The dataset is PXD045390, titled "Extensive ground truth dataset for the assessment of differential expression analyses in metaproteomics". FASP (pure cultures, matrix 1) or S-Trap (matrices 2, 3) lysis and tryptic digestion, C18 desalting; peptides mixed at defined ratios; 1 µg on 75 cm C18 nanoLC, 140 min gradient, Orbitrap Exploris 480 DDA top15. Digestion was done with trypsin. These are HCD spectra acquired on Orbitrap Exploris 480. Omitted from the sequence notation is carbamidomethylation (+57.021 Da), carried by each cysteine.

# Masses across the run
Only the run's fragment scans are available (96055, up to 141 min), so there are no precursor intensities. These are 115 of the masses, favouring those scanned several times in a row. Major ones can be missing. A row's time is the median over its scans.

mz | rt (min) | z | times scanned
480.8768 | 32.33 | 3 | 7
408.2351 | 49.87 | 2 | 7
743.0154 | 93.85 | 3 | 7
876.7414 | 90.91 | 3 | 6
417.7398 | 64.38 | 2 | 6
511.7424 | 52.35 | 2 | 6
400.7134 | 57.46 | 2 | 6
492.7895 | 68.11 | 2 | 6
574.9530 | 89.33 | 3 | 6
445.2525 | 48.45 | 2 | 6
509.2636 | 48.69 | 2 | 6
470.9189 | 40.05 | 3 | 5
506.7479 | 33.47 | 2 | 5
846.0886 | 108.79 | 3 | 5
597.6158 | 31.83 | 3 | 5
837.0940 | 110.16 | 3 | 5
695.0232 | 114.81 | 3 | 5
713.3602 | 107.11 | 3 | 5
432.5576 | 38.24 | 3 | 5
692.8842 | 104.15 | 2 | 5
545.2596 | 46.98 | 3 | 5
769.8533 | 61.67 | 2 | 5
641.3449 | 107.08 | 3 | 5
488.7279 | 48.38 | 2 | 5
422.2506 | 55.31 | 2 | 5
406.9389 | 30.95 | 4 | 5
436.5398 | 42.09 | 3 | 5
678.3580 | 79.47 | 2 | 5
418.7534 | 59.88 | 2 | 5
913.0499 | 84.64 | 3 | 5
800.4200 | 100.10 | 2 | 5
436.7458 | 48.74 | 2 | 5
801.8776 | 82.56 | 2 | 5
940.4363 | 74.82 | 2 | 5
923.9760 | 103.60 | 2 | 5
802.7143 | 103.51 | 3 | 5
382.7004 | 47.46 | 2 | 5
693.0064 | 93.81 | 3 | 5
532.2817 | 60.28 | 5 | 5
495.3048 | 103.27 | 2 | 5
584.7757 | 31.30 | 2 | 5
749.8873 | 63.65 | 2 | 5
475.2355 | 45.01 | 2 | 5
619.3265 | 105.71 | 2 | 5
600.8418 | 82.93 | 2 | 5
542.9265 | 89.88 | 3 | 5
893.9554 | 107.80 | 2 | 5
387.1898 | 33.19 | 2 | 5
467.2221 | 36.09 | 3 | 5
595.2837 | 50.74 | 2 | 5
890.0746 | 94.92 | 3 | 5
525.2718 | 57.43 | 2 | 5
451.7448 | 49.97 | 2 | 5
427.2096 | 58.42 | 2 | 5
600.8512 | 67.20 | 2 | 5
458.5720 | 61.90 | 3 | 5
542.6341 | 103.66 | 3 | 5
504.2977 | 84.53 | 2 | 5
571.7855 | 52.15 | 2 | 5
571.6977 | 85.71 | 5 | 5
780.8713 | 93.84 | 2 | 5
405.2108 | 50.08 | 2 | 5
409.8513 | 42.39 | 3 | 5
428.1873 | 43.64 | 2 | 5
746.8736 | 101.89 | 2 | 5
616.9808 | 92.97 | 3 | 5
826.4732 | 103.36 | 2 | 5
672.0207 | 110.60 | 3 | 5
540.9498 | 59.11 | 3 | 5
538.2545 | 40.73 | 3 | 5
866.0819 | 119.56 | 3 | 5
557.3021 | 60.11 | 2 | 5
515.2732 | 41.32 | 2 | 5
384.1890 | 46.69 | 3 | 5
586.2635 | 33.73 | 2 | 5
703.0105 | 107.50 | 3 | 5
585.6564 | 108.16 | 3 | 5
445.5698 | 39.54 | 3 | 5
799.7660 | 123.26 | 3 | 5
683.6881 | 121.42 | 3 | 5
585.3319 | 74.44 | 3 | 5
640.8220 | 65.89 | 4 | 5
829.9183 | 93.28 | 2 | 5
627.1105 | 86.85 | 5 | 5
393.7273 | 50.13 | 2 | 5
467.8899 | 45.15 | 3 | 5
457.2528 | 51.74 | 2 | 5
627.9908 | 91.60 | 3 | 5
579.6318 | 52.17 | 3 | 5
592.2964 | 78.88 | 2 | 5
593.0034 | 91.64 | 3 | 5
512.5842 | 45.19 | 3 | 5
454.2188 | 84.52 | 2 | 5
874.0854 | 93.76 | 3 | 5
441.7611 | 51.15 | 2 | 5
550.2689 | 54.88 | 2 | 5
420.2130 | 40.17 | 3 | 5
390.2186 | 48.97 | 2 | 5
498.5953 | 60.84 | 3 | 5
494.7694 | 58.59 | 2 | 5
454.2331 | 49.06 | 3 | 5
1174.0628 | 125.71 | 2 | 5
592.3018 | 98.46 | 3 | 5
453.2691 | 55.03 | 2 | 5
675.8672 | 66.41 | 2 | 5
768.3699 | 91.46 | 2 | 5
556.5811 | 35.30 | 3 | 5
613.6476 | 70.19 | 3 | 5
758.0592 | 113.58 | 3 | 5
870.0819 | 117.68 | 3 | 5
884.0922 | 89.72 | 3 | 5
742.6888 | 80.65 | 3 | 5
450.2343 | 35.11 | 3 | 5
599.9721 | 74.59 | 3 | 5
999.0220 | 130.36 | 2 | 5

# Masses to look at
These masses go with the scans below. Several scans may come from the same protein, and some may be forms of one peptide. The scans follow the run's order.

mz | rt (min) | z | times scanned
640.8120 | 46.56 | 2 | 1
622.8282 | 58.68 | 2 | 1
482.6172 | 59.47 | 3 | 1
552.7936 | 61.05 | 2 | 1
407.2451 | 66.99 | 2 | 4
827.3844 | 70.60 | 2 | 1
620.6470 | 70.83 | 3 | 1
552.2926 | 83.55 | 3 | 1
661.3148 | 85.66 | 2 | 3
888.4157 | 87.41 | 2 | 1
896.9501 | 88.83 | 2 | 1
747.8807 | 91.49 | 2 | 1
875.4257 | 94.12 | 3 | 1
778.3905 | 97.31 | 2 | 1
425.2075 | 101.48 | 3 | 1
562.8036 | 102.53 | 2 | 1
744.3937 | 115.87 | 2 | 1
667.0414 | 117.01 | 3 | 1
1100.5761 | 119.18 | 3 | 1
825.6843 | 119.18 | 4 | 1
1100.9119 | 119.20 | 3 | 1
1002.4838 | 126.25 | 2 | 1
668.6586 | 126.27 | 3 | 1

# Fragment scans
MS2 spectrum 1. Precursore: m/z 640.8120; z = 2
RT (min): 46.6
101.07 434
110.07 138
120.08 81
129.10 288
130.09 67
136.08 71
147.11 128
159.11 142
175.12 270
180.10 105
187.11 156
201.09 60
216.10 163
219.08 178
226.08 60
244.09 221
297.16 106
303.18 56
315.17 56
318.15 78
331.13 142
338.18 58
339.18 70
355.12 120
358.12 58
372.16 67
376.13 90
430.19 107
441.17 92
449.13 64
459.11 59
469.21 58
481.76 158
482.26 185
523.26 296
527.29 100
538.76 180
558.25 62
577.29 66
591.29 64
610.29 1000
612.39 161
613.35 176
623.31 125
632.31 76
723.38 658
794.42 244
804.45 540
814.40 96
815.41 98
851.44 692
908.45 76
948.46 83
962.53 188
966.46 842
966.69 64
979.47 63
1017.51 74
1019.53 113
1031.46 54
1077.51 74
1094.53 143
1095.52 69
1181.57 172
Fragment assignments: 175.12: y1+ | 303.18: y2+ | 523.26: y4+ | 610.29: y5+ | 723.38: y6+ | 794.42: y7+ | 851.44: y8+ | 966.46: y9+ | 1094.53: y10+ | 187.11: b2+ | 315.17: b3+ | 430.19: b4+ | 558.25: b6+ | 948.46: y9-H2O+ | 538.76: y10-H2O++ | 297.16: b3-H2O+ | 469.21: b5-H2O+ | 159.11: a2+ | 632.31: prec-NH3++ | 216.10: internal SQ | 244.09: internal QD | 331.13: internal SQD | 101.07: imm. Q | 136.08: imm. Y
Proposed peptide: VSQDGAISGYQR
ID confidence: 99%

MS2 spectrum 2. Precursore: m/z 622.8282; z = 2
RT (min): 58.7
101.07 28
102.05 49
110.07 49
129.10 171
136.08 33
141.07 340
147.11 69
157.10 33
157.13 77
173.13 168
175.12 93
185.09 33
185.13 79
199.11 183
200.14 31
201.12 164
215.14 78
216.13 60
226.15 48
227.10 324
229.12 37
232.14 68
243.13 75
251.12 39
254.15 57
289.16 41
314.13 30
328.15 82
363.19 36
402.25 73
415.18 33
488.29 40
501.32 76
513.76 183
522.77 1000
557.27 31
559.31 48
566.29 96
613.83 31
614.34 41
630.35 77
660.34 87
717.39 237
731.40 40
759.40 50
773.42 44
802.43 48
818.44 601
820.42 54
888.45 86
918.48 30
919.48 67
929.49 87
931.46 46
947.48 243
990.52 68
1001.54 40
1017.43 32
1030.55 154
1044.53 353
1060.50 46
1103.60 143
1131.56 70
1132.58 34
Fragment assignments: 175.12: y1+ | 289.16: y2+ | 402.25: y3+ | 630.35: y5+ | 717.39: y6+ | 818.44: y7+ | 947.48: y8+ | 1044.53: y9+ | 522.77: y9++ | 1131.56: y10+ | 566.29: y10++ | 201.12: b2+ | 513.76: y9-H2O++ | 173.13: a2+ | 157.10: internal SP-CO | 185.09: internal SP | 199.11: internal PE-CO | 227.10: internal PE | 229.12: internal EV | 314.13: internal SPE | 328.15: internal PET | 102.05: imm. E
Proposed peptide: ISPETSEVLNR
ID confidence: 99%

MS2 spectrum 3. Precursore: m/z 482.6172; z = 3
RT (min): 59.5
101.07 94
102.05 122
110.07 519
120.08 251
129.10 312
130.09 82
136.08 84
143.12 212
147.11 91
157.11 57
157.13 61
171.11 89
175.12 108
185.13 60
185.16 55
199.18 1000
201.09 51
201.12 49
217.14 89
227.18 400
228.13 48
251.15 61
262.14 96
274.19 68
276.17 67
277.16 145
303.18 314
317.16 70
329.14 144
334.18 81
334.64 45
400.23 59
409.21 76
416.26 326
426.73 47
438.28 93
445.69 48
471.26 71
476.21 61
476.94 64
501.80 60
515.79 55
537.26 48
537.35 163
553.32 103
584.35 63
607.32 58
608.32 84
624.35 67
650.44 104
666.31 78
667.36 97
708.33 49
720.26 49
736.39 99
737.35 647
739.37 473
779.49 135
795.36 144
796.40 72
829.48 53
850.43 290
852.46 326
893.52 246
Fragment assignments: 175.12: y1+ | 303.18: y3+ | 416.26: y4+ | 553.32: y5+ | 277.16: y5++ | 667.36: y6+ | 334.18: y6++ | 796.40: y7+ | 438.28: b4+ | 537.35: b5+ | 650.44: b6+ | 779.49: b7+ | 893.52: b8+ | 515.79: b9++ | 157.11: y1-H2O+ | 476.94: prec-NH3+++ | 102.05: imm. E | 110.07: imm. H
Proposed peptide: RPLAVLENHLAGR
ID confidence: 99%
Likely interfering peptide: ILAEQFKD, charge 2, m/z 482.26; its peaks: 227.18: b2+ | 262.14: y2+ | 409.21: y3+ | 537.26: y4+ | 666.31: y5+ | 737.35: y6+ | 850.43: y7+

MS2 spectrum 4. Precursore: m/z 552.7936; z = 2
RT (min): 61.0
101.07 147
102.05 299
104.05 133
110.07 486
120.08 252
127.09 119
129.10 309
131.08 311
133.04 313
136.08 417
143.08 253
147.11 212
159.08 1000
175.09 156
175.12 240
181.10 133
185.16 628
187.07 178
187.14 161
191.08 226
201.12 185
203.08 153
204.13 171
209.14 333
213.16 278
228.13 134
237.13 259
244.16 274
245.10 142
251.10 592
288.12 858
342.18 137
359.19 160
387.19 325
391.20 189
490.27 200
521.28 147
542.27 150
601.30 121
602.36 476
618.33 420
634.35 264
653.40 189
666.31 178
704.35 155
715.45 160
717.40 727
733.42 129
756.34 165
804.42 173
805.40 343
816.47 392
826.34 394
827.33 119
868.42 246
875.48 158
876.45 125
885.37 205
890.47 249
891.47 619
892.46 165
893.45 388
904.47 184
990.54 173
Fragment assignments: 175.12: y1+ | 602.36: y6+ | 715.45: y7+ | 875.48: y8+ | 159.08: b2+ | 131.08: a2+ | 133.04: imm. C(cam)
Proposed peptide: TGACIGVIASR
ID confidence: 90%
Likely interfering peptide: TGEVVQVM(+15.99)PK, charge 2, m/z 552.29; its peaks: 147.11: y1+ | 244.16: y2+ | 288.12: b3+ | 387.19: b4+ | 391.20: y3+ | 490.27: y4+ | 618.33: y5+ | 717.40: y6+ | 816.47: y7+

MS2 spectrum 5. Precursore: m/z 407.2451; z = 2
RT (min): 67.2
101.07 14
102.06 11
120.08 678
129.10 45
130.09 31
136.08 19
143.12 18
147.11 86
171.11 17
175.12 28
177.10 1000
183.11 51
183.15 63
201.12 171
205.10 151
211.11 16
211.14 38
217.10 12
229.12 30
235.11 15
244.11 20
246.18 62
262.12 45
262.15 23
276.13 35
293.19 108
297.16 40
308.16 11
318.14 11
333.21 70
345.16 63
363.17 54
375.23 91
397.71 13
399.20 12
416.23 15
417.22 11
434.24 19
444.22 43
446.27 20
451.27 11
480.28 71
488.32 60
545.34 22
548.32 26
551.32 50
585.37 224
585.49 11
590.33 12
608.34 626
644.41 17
Fragment assignments: none made
Proposed peptide: no confident match
Some peaks fit a peptide that may have been co-isolated: GFGAFSVK, charge 2, m/z 406.72; its peaks: 147.11: y1+ | 205.10: b2+ | 246.18: y2+ | 262.12: b3+ | 333.21: y3+ | 480.28: y4+ | 551.32: y5+ | 608.34: y6+

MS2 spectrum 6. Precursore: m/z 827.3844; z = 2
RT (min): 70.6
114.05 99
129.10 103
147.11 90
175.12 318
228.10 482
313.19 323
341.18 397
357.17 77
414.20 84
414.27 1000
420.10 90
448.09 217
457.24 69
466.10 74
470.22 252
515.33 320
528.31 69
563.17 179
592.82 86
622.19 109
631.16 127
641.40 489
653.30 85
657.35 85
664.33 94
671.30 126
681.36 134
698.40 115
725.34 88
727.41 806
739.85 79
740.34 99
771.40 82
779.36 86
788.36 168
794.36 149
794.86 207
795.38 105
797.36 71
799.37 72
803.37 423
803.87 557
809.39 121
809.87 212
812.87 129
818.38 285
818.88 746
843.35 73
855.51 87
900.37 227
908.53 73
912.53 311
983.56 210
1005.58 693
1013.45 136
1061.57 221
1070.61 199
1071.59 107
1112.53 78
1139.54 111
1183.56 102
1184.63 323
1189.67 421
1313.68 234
Fragment assignments: 175.12: y1+ | 843.35: y7+ | 900.37: y8+ | 1013.45: y9+ | 1112.53: y10+ | 1183.56: y11+ | 818.38: prec-H2O++ | 818.88: prec-NH3++
Proposed peptide: QADGVAVIGPDEPDDR
ID confidence: 90%

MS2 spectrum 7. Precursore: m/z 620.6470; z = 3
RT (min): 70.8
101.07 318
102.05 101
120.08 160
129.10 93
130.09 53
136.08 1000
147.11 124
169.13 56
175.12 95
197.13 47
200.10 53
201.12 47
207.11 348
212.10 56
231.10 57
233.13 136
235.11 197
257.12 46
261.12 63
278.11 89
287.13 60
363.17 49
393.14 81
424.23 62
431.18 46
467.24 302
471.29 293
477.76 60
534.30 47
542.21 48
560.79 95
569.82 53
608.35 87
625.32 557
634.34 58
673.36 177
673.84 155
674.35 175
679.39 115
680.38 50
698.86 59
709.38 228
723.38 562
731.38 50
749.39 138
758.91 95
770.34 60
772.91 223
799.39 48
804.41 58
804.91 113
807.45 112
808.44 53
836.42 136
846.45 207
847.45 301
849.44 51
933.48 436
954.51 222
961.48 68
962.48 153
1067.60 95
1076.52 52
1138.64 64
Fragment assignments: 147.11: y1+ | 471.29: y4+ | 608.35: y5+ | 679.39: y6+ | 807.45: y7+ | 954.51: y8+ | 477.76: y8++ | 1067.60: y9+ | 534.30: y9++ | 1138.64: y10+ | 569.82: y10++ | 634.34: y11++ | 698.86: y12++ | 749.39: y13++ | 235.11: b2+ | 363.17: b3+ | 129.10: y1-H2O+ | 130.09: y1-NH3+ | 804.41: y14-H2O++ | 804.91: y14-NH3++ | 207.11: a2+ | 431.18: internal TEEA | 101.07: imm. Q | 102.05: imm. E | 120.08: imm. F | 136.08: imm. Y
Proposed peptide: YAQTEEALFQAHPNIK
ID confidence: 99%

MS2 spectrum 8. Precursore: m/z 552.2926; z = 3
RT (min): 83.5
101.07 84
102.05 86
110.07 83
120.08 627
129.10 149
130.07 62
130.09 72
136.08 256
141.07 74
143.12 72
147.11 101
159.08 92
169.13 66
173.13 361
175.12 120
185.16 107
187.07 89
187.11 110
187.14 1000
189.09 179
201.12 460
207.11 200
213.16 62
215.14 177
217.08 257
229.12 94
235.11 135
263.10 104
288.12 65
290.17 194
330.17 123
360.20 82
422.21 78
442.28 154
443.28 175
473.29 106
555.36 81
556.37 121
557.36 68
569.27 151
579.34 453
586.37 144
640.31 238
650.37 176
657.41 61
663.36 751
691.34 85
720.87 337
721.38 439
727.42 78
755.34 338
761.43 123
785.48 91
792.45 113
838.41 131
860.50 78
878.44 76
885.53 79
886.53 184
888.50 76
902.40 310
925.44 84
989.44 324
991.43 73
Fragment assignments: 175.12: y1+ | 360.20: y3+ | 473.29: y4+ | 586.37: y5+ | 657.41: y6+ | 663.36: y11++ | 720.87: y12++ | 215.14: b2+ | 330.17: b3+ | 187.14: a2+ | 721.38: y12++ M+1
Proposed peptide: TIDPDRNWALLANR
ID confidence: 99%
Likely interfering peptide: LSFDAFM(+15.99)QK, charge 2, m/z 551.76; its peaks: 147.11: y1+ | 201.12: b2+ | 422.21: y3+ | 640.31: y5+ | 755.34: y6+ | 989.44: y8+

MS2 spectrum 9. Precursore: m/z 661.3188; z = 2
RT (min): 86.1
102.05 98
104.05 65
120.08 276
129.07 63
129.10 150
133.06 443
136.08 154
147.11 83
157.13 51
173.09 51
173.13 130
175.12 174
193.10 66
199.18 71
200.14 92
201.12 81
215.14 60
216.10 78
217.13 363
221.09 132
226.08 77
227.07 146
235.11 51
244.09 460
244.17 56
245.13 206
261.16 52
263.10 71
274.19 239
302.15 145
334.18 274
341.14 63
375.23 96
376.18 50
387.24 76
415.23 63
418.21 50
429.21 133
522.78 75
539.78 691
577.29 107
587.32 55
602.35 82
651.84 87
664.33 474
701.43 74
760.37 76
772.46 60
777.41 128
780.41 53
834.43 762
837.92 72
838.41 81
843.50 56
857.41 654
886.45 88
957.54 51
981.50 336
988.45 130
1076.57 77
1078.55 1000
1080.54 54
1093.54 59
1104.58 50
Fragment assignments: 175.12: y1+ | 375.23: y3+ | 577.29: y5+ | 664.33: y6+ | 777.41: y7+ | 834.43: y8+ | 981.50: y9+ | 1078.55: y10+ | 539.78: y10++ | 244.09: b2+ | 341.14: b3+ | 226.08: b2-H2O+ | 227.07: b2-NH3+ | 216.10: a2+ | 173.13: internal LS-CO | 201.12: internal LS | 217.13: internal PF-CO | 245.13: internal PF | 302.15: internal PFG | 415.23: internal PFGL | 120.08: imm. F
Proposed peptide: DQPFGLSSDISR
ID confidence: 99%
Likely interfering peptide: GYIMPGLGDAGDR, charge 2, m/z 661.31; its peaks: 221.09: b2+ | 334.18: b3+ | 418.21: y4+ | 857.41: y9+ | 988.45: y10+

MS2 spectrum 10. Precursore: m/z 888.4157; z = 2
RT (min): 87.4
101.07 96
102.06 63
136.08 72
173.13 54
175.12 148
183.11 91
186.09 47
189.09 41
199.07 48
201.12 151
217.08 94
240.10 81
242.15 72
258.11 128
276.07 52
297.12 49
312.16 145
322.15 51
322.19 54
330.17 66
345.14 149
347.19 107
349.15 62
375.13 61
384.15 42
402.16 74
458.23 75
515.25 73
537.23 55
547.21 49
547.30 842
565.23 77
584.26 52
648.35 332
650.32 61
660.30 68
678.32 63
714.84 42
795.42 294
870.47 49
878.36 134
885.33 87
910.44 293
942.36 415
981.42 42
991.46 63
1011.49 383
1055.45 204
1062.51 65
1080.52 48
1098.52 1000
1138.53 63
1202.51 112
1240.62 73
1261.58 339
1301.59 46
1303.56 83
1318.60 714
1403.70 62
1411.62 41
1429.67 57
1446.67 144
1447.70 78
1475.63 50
Fragment assignments: 175.12: y1+ | 322.19: y2+ | 547.30: y4+ | 648.35: y5+ | 795.42: y6+ | 910.44: y7+ | 1011.49: y8+ | 1098.52: y9+ | 1261.58: y10+ | 1318.60: y11+ | 1446.67: y12+ | 201.12: b2+ | 330.17: b3+ | 458.23: b4+ | 515.25: b5+ | 678.32: b6+ | 981.42: b9+ | 1080.52: y9-H2O+ | 1301.59: y11-NH3+ | 714.84: y12-H2O++ | 183.11: b2-H2O+ | 312.16: b3-H2O+ | 660.30: b6-H2O+ | 173.13: a2+ | 186.09: internal QG | 199.07: internal SE-H2O | 217.08: internal SE | 240.10: internal EQ-H2O | 258.11: internal EQ | 345.14: internal SEQ | 349.15: internal QGY | 402.16: internal SEQG | 101.07: imm. Q | 102.06: imm. E | 136.08: imm. Y
Proposed peptide: ISEQGYSTDFTPQFR
ID confidence: 99%
Likely interfering peptide: STNGDTFLGGEDFDM(+15.99)R, charge 2, m/z 889.36; its peaks: 189.09: b2+ | 322.15: y2+ | 942.36: y8+ | 1055.45: y9+ | 1202.51: y10+ | 1303.56: y11+

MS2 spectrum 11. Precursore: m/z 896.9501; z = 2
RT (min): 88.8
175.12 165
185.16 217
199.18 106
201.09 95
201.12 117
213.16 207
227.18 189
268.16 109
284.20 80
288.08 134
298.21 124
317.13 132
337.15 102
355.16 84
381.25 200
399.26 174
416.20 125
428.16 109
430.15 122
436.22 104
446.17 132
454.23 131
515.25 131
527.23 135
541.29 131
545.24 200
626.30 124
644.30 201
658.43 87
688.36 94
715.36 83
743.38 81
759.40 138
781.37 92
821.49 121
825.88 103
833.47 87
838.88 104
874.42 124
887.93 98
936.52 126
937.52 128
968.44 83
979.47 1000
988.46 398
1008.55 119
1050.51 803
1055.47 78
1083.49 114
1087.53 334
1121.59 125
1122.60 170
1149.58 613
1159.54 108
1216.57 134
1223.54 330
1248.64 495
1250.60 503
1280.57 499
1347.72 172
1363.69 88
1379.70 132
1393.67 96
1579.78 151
Fragment assignments: 781.37: y7+ | 979.47: y9+ | 1050.51: y10+ | 1149.58: y11+ | 1248.64: y12+ | 1347.72: y13+ | 446.17: b4+ | 545.24: b5+ | 644.30: b6+ | 743.38: b7+ | 428.16: b4-H2O+ | 527.23: b5-H2O+ | 626.30: b6-H2O+ | 201.12: a2+ | 887.93: prec-H2O++ | 268.16: internal VAP | 298.21: internal VVV | 317.13: internal VGC | 416.20: internal VGCV
Proposed peptide: EVGCVVVAPTGGDYLEK
ID confidence: 60%
Runners-up: EVGCVVVAPTGGDYIEK (confidence 30%)
I/L variants: identical fragment masses.
Likely interfering peptide: IVAEQENADYSGIIIR, charge 2, m/z 895.97; its peaks: 175.12: y1+ | 213.16: b2+ | 284.20: b3+ | 658.43: y6+ | 821.49: y7+ | 1121.59: y10+

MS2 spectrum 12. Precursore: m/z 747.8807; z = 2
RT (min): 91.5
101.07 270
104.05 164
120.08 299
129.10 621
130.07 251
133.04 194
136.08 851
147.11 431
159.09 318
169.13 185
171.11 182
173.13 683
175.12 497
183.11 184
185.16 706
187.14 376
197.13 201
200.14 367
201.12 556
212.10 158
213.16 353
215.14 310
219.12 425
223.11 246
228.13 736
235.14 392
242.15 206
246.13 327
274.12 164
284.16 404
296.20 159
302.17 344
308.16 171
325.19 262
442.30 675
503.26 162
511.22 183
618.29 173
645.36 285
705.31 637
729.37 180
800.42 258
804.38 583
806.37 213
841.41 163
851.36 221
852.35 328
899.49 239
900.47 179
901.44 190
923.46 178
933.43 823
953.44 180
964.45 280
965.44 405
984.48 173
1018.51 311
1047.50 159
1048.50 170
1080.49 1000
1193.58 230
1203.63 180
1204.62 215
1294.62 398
Fragment assignments: 175.12: y1+ | 503.26: y5+ | 618.29: y6+ | 705.31: y7+ | 804.38: y8+ | 933.43: y9+ | 1080.49: y10+ | 1193.58: y11+ | 1294.62: y12+ | 201.12: b2+ | 302.17: b3+ | 183.11: b2-H2O+ | 284.16: b3-H2O+ | 173.13: a2+ | 120.08: imm. F
Proposed peptide: TVTLFEVSDADAAR
ID confidence: 90%

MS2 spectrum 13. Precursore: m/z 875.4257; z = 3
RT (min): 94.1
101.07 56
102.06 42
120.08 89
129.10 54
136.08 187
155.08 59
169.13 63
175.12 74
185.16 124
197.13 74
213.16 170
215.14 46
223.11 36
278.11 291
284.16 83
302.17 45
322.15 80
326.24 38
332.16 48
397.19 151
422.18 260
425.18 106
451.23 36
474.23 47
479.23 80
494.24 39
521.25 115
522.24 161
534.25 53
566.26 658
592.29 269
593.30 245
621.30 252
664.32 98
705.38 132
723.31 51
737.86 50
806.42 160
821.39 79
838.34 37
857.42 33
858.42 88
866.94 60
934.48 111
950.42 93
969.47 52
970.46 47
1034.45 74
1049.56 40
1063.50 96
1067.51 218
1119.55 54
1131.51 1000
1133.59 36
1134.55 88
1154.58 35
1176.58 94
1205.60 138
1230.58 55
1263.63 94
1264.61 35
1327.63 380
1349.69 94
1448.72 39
Fragment assignments: 175.12: y1+ | 422.18: y3+ | 521.25: y4+ | 592.29: y5+ | 806.42: y7+ | 934.48: y8+ | 1119.55: y10+ | 1176.58: y11+ | 213.16: b2+ | 326.24: b3+ | 705.38: b6+ | 185.16: a2+ | 101.07: imm. Q | 102.06: imm. E | 136.08: imm. Y
Proposed peptide: IVLTYDNGLENSEGGQQTIAVSCR
ID confidence: 90%
Likely interfering peptide: GGYFPVPPVDSAQDM(+15.99)R, charge 2, m/z 876.41; its peaks: 278.11: b3+ | 322.15: y2+ | 425.18: b4+ | 522.24: b5+ | 621.30: b6+ | 723.31: y6+ | 838.34: y7+ | 1034.45: y9+ | 1131.51: y10+ | 1230.58: y11+ | 1327.63: y12+

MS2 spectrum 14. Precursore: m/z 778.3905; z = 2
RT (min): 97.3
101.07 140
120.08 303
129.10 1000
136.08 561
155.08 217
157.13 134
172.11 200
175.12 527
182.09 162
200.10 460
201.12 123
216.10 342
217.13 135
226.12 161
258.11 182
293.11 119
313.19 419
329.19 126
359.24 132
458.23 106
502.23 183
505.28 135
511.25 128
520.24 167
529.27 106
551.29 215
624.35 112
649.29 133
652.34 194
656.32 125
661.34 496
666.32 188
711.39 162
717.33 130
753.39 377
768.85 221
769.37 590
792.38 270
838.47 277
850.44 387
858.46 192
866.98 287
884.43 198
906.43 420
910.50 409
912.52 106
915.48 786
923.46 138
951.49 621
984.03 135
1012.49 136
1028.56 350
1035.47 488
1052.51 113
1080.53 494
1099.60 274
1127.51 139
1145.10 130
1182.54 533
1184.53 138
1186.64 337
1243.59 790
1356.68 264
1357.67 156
Fragment assignments: 175.12: y1+ | 551.29: y5+ | 666.32: y6+ | 850.44: y8+ | 951.49: y9+ | 1080.53: y10+ | 1243.59: y11+ | 1356.68: y12+ | 200.10: b2+ | 313.19: b3+ | 182.09: b2-H2O+ | 101.07: a1+ | 172.11: a2+ | 120.08: imm. F | 136.08: imm. Y
Proposed peptide: QAIYETALDASFAR
ID confidence: 99%
Likely interfering peptide: LTKPWEGEGPLDQMTFSTAAR, charge 3, m/z 779.05; its peaks: 652.34: y6+ | 753.39: y7+ | 884.43: y8+ | 1012.49: y9+ | 1127.51: y10+

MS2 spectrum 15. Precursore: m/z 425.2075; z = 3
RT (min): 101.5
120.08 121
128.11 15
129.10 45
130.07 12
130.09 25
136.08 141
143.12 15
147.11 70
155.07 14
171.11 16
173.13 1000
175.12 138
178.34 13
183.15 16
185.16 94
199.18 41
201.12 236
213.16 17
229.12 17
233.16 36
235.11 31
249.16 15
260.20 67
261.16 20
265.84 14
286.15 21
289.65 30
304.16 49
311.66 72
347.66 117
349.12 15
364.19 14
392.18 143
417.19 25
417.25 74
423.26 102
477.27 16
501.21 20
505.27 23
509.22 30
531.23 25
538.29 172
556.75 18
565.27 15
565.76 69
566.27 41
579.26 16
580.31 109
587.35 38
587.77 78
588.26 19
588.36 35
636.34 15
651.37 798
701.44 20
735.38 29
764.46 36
Fragment assignments: none made
Proposed peptide: unknown

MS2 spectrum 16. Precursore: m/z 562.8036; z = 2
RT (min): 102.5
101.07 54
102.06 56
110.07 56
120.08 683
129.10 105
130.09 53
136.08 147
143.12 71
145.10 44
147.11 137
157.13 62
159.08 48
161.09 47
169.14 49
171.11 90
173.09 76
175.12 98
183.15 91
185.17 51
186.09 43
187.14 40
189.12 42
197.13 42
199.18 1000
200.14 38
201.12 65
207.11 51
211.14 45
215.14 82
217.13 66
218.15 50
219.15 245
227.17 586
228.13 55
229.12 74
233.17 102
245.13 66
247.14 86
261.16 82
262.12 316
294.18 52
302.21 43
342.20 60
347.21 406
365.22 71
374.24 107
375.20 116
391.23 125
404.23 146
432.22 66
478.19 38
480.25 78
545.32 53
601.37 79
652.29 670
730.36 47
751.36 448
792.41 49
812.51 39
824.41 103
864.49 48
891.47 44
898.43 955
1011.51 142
Fragment assignments: 147.11: y1+ | 218.15: y2+ | 365.22: y3+ | 480.25: y4+ | 652.29: y6+ | 751.36: y7+ | 898.43: y8+ | 1011.51: y9+ | 227.17: b2+ | 374.24: b3+ | 129.10: y1-H2O+ | 130.09: y1-NH3+ | 200.14: y2-H2O+ | 201.12: y2-NH3+ | 347.21: y3-H2O+ | 199.18: a2+ | 219.15: internal FV-CO | 233.17: internal LF-CO | 247.14: internal FV | 261.16: internal LF | 120.08: imm. F
Proposed peptide: LLFVGDDFAK
ID confidence: 99%

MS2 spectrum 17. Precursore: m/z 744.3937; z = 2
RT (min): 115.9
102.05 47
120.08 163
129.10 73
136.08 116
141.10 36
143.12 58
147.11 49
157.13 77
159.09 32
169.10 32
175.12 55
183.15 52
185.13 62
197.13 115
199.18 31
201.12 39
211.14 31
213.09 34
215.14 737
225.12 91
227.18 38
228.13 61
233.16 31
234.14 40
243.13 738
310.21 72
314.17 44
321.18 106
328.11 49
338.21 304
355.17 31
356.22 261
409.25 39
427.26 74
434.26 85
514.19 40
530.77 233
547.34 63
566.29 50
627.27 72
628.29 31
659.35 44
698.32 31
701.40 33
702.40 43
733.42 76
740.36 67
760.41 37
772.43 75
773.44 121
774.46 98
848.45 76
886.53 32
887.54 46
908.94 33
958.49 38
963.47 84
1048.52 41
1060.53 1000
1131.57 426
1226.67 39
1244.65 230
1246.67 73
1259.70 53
Fragment assignments: 147.11: y1+ | 234.14: y2+ | 321.18: y3+ | 434.26: y4+ | 547.34: y5+ | 733.42: y6+ | 848.45: y7+ | 963.47: y8+ | 1060.53: y9+ | 530.77: y9++ | 1131.57: y10+ | 566.29: y10++ | 1244.65: y11+ | 243.13: b2+ | 356.22: b3+ | 427.26: b4+ | 129.10: y1-H2O+ | 225.12: b2-H2O+ | 338.21: b3-H2O+ | 409.25: b4-H2O+ | 102.05: a1+ | 215.14: a2+ | 141.10: internal AP-CO | 157.13: internal IA-CO | 169.10: internal AP | 185.13: internal IA | 199.18: internal II-CO | 201.12: internal LS | 213.09: internal PD | 227.18: internal II | 328.11: internal PDD | 514.19: internal PDDW | 627.27: internal PDDWL | 740.36: internal PDDWLL | 159.09: imm. W
Proposed peptide: EIIAPDDWLLSSK picked at isotope +1
ID confidence: 99%

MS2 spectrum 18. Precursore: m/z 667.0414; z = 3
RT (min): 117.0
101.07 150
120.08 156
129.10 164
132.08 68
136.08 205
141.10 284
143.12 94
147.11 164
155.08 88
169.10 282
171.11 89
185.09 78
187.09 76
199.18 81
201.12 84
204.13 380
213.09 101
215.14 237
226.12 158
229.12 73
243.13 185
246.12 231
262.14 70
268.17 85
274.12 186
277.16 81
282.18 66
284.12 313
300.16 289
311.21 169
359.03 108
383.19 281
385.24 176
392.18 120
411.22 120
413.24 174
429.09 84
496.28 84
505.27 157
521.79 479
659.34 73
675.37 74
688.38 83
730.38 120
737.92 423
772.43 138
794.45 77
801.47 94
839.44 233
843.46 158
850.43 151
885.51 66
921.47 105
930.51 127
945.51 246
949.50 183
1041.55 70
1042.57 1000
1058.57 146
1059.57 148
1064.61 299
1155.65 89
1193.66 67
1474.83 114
Fragment assignments: 147.11: y1+ | 204.13: y2+ | 945.51: y8+ | 1042.57: y9+ | 521.79: y9++ | 1155.65: y10+ | 169.10: b2+ | 226.12: b3+ | 730.38: b7+ | 843.46: b8+ | 129.10: y1-H2O+ | 141.10: a2+ | 268.17: internal PGI | 383.19: internal PGID | 392.18: internal DIY | 496.28: internal PGIDI | 505.27: internal IDIY | 659.34: internal PGIDIY | 136.08: imm. Y
Proposed peptide: APGIDIYLLPPIRYPDGK picked at isotope +1
ID confidence: 90%

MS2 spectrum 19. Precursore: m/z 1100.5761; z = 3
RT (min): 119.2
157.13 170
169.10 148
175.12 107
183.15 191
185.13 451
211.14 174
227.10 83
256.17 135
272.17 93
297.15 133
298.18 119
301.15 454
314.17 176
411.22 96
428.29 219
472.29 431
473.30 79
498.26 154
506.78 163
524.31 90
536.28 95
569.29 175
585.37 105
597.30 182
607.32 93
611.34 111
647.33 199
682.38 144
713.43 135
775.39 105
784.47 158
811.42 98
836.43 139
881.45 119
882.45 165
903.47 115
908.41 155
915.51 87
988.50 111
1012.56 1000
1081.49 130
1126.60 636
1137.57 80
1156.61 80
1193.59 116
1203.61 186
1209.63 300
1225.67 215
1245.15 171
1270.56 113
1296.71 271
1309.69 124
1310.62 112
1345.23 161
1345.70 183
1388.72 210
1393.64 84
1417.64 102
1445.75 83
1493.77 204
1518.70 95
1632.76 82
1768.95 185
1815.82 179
Fragment assignments: 175.12: y1+ | 472.29: y4+ | 585.37: y5+ | 713.43: y6+ | 784.47: y7+ | 915.51: y8+ | 1012.56: y9+ | 506.78: y9++ | 1126.60: y10+ | 1225.67: y11+ | 1296.71: y12+ | 1768.95: y16+ | 1209.63: y22++ | 1245.15: y23++ | 1309.69: y24++ | 1388.72: y26++ | 1493.77: y28++ | 185.13: b2+ | 314.17: b3+ | 411.22: b4+ | 524.31: b5+ | 611.34: b6+ | 682.38: b7+ | 811.42: b8+ | 882.45: b9+ | 988.50: y18-NH3++ | 157.13: a2+ | 169.10: internal AP | 183.15: internal PL-CO | 211.14: internal PL | 227.10: internal EP | 298.18: internal PLS | 498.26: internal PLSAE | 569.29: internal PLSAEA
Proposed peptide: LAEPLSAEAPLNTHSPDFIAVNPMAQIPSIR
ID confidence: 99%

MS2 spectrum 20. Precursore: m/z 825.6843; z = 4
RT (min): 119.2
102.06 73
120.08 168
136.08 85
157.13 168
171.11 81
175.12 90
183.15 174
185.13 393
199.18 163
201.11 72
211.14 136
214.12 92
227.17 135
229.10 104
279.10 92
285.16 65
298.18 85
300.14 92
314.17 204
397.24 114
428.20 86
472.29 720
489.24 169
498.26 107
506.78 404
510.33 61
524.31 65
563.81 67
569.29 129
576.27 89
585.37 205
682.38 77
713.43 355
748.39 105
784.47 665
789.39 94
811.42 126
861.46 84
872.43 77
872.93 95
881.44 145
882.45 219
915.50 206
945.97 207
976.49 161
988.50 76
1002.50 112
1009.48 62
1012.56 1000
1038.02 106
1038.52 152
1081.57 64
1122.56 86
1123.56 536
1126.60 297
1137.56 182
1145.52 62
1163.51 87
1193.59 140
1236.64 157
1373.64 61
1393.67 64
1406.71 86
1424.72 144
Same neutral mass as scan 19, in a different charge state and at about the same time. Shared peaks include scan 19's y4+, y5+, y6+, y7+, y8+, y9+, y9++ and y10+.
Fragment assignments: 175.12: y1+ | 472.29: y4+ | 585.37: y5+ | 713.43: y6+ | 784.47: y7+ | 915.50: y8+ | 1012.56: y9+ | 506.78: y9++ | 1126.60: y10+ | 563.81: y10++ | 185.13: b2+ | 314.17: b3+ | 524.31: b5+ | 682.38: b7+ | 811.42: b8+ | 882.45: b9+ | 872.43: b17++ | 945.97: b18++ | 1002.50: b19++ | 1038.02: b20++ | 988.50: y18-NH3++ | 1236.64: y23-NH3++ | 157.13: a2+ | 171.11: internal AV | 183.15: internal PL-CO | 201.11: internal PM-CO | 211.14: internal PL | 214.12: internal VN | 229.10: internal PM | 285.16: internal AVN | 298.18: internal PLS | 300.14: internal PMA | 428.20: internal PMAQ | 498.26: internal PLSAE | 569.29: internal PLSAEA | 102.06: imm. E | 120.08: imm. F | 872.93: b17++ M+1 | 1038.52: b20++ M+1
Proposed peptide: LAEPLSAEAPLNTHSPDFIAVNPMAQIPSIR
ID confidence: 99%

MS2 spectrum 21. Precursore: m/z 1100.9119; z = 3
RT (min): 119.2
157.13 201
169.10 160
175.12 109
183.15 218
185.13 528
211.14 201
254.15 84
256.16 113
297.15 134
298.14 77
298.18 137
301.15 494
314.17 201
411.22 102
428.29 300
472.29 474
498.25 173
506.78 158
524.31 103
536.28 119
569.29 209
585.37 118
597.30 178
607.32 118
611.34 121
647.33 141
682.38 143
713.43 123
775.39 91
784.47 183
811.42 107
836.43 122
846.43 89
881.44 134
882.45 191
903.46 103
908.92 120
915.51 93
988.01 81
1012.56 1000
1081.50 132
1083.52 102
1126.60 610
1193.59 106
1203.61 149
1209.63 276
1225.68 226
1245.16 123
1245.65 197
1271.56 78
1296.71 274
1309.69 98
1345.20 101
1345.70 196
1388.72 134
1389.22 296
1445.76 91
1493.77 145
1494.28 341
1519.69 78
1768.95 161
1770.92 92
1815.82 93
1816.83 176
Fragment assignments: 175.12: y1+ | 472.29: y4+ | 585.37: y5+ | 713.43: y6+ | 784.47: y7+ | 915.51: y8+ | 1012.56: y9+ | 506.78: y9++ | 1126.60: y10+ | 1225.68: y11+ | 1296.71: y12+ | 1768.95: y16+ | 1209.63: y22++ | 1245.16: y23++ | 1309.69: y24++ | 1345.20: y25++ | 1388.72: y26++ | 1493.77: y28++ | 185.13: b2+ | 314.17: b3+ | 411.22: b4+ | 524.31: b5+ | 611.34: b6+ | 682.38: b7+ | 811.42: b8+ | 882.45: b9+ | 988.01: y18-H2O++ | 157.13: a2+ | 169.10: internal AP | 183.15: internal PL-CO | 211.14: internal PL | 298.14: internal AEP | 298.18: internal PLS | 498.25: internal PLSAE | 569.29: internal PLSAEA | 1345.70: y25++ M+1 | 1389.22: y26++ M+1 | 1494.28: y28++ M+1
Proposed peptide: LAEPLSAEAPLNTHSPDFIAVNPMAQIPSIR picked at isotope +1
ID confidence: 90%

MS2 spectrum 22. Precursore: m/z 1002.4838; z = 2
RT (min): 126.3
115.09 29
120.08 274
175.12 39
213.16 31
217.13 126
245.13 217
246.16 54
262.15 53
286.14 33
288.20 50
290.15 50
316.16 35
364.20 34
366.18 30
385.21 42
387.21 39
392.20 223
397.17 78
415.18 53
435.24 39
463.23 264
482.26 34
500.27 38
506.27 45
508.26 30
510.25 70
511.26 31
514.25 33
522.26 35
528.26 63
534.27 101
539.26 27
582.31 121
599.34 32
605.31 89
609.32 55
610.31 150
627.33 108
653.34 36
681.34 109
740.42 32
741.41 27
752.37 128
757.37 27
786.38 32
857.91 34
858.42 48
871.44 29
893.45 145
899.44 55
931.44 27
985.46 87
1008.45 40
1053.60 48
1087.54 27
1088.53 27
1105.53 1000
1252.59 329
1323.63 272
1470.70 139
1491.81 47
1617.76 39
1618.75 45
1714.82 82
Fragment assignments: 175.12: y1+ | 246.16: y2+ | 522.26: y4+ | 893.45: y9+ | 1105.53: y11+ | 1252.59: y12+ | 1323.63: y13+ | 1470.70: y14+ | 1617.76: y15+ | 1714.82: y16+ | 857.91: y16++ | 931.44: y17++ | 290.15: b3+ | 387.21: b4+ | 534.27: b5+ | 681.34: b6+ | 752.37: b7+ | 899.44: b8+ | 115.09: a2+ | 262.15: a3+ | 653.34: a6+ | 217.13: internal FP-CO | 245.13: internal FP | 316.16: internal AFP | 366.18: internal FFA | 392.20: internal FPF | 463.23: internal AFPF | 539.26: internal FPFF | 120.08: imm. F | 858.42: y16++ M+1 | 1618.75: y15+ M+1
Proposed peptide: AAFPFFAFPDGGTGVFEAR
ID confidence: 99%

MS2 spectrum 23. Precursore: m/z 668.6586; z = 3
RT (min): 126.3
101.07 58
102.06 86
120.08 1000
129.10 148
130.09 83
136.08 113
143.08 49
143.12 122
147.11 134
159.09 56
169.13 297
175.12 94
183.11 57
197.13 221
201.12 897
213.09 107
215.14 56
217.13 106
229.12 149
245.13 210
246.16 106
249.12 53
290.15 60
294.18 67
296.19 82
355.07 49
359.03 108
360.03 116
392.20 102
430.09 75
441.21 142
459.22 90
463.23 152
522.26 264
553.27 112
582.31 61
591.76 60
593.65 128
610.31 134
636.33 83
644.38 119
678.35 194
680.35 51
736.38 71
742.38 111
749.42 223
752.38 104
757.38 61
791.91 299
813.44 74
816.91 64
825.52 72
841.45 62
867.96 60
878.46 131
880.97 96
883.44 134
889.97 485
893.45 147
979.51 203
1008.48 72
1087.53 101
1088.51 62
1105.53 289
The same neutral mass as scan 22, at another charge and at about the same time. Shared peaks include that scan's b3+, b7+, y1+, y2+, y4+, y9+ and y11+.
Fragment assignments: 175.12: y1+ | 246.16: y2+ | 522.26: y4+ | 678.35: y6+ | 893.45: y9+ | 1008.48: y10+ | 1105.53: y11+ | 553.27: y11++ | 143.08: b2+ | 290.15: b3+ | 752.38: b7+ | 1087.53: y11-H2O+ | 1088.51: y11-NH3+ | 392.20: internal FPF | 463.23: internal AFPF | 610.31: internal PFFAF | 102.06: imm. E | 120.08: imm. F
Proposed peptide: AAFPFFAFPDGGTGVFEAR
ID confidence: 99%

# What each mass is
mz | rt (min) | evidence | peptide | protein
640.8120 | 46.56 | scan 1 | VSQDGAISGYQR | DAC domain-containing protein (Q1MA82)
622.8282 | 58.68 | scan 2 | ISPETSEVLNR | DAC domain-containing protein (Q1MA82)
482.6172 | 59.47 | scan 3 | RPLAVLENHLAGR | gst2b
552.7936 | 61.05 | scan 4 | TGACIGVIASR | DAC domain-containing protein (Q1MA82)
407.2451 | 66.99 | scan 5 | unknown | -
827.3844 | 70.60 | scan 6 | QADGVAVIGPDEPDDR | N-methyl-l-tryptophan oxidase (Q1ME23)
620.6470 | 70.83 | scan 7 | YAQTEEALFQAHPNIK | gst2b
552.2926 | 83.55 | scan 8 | TIDPDRNWALLANR | N-methyl-l-tryptophan oxidase (Q1ME23)
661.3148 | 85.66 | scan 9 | DQPFGLSSDISR | DAC domain-containing protein (Q1MA82)
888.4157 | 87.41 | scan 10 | ISEQGYSTDFTPQFR | N-methyl-l-tryptophan oxidase (Q1ME23)
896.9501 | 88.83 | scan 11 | EVGCVVVAPTGGDYLEK (I or L uncertain) | N-methyl-l-tryptophan oxidase (Q1ME23)
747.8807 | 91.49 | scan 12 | TVTLFEVSDADAAR | N-methyl-l-tryptophan oxidase (Q1ME23)
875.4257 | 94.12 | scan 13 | IVLTYDNGLENSEGGQQTIAVSCR | gst2b
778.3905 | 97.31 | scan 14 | QAIYETALDASFAR | DAC domain-containing protein (Q1MA82)
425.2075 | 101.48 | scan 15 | unknown | -
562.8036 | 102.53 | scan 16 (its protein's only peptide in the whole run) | LLFVGDDFAK | vapC (rests on one peptide)
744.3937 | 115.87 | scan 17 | EIIAPDDWLLSSK picked at isotope +1 | DAC domain-containing protein (Q1MA82)
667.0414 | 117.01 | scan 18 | APGIDIYLLPPIRYPDGK picked at isotope +1 | N-methyl-l-tryptophan oxidase (Q1ME23)
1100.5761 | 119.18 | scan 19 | LAEPLSAEAPLNTHSPDFIAVNPMAQIPSIR | gst2b
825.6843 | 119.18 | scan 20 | LAEPLSAEAPLNTHSPDFIAVNPMAQIPSIR | gst2b
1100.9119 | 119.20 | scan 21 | LAEPLSAEAPLNTHSPDFIAVNPMAQIPSIR picked at isotope +1 | gst2b
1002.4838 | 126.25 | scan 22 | AAFPFFAFPDGGTGVFEAR | N-methyl-l-tryptophan oxidase (Q1ME23)
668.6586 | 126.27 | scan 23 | AAFPFFAFPDGGTGVFEAR | N-methyl-l-tryptophan oxidase (Q1ME23)

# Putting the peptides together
- Scans 1, 2, 4, 9, 14 and 17: 6 peptides of DAC domain-containing protein (RL4675, Q1MA82, Rhizobium johnstonii). These scans cover residues 10-20, 126-137, 335-359, 366-378 and 454-465 of its 480 residues.
- Scans 3, 7, 13, 19, 20 and 21: 4 peptides of Glutathione S-transferase (gst2b, Q1MJS6, Rhizobium johnstonii). These scans cover residues 37-67, 120-143, 147-159 and 180-195 of its 221 residues.
- Scans 6, 8, 10, 11, 12, 18, 22 and 23: 7 peptides of N-methyl-l-tryptophan oxidase (RL3317, Q1ME23, Rhizobium johnstonii). These scans cover residues 26-41, 60-73, 92-108, 130-148, 229-242, 253-270 and 377-391 of its 391 residues.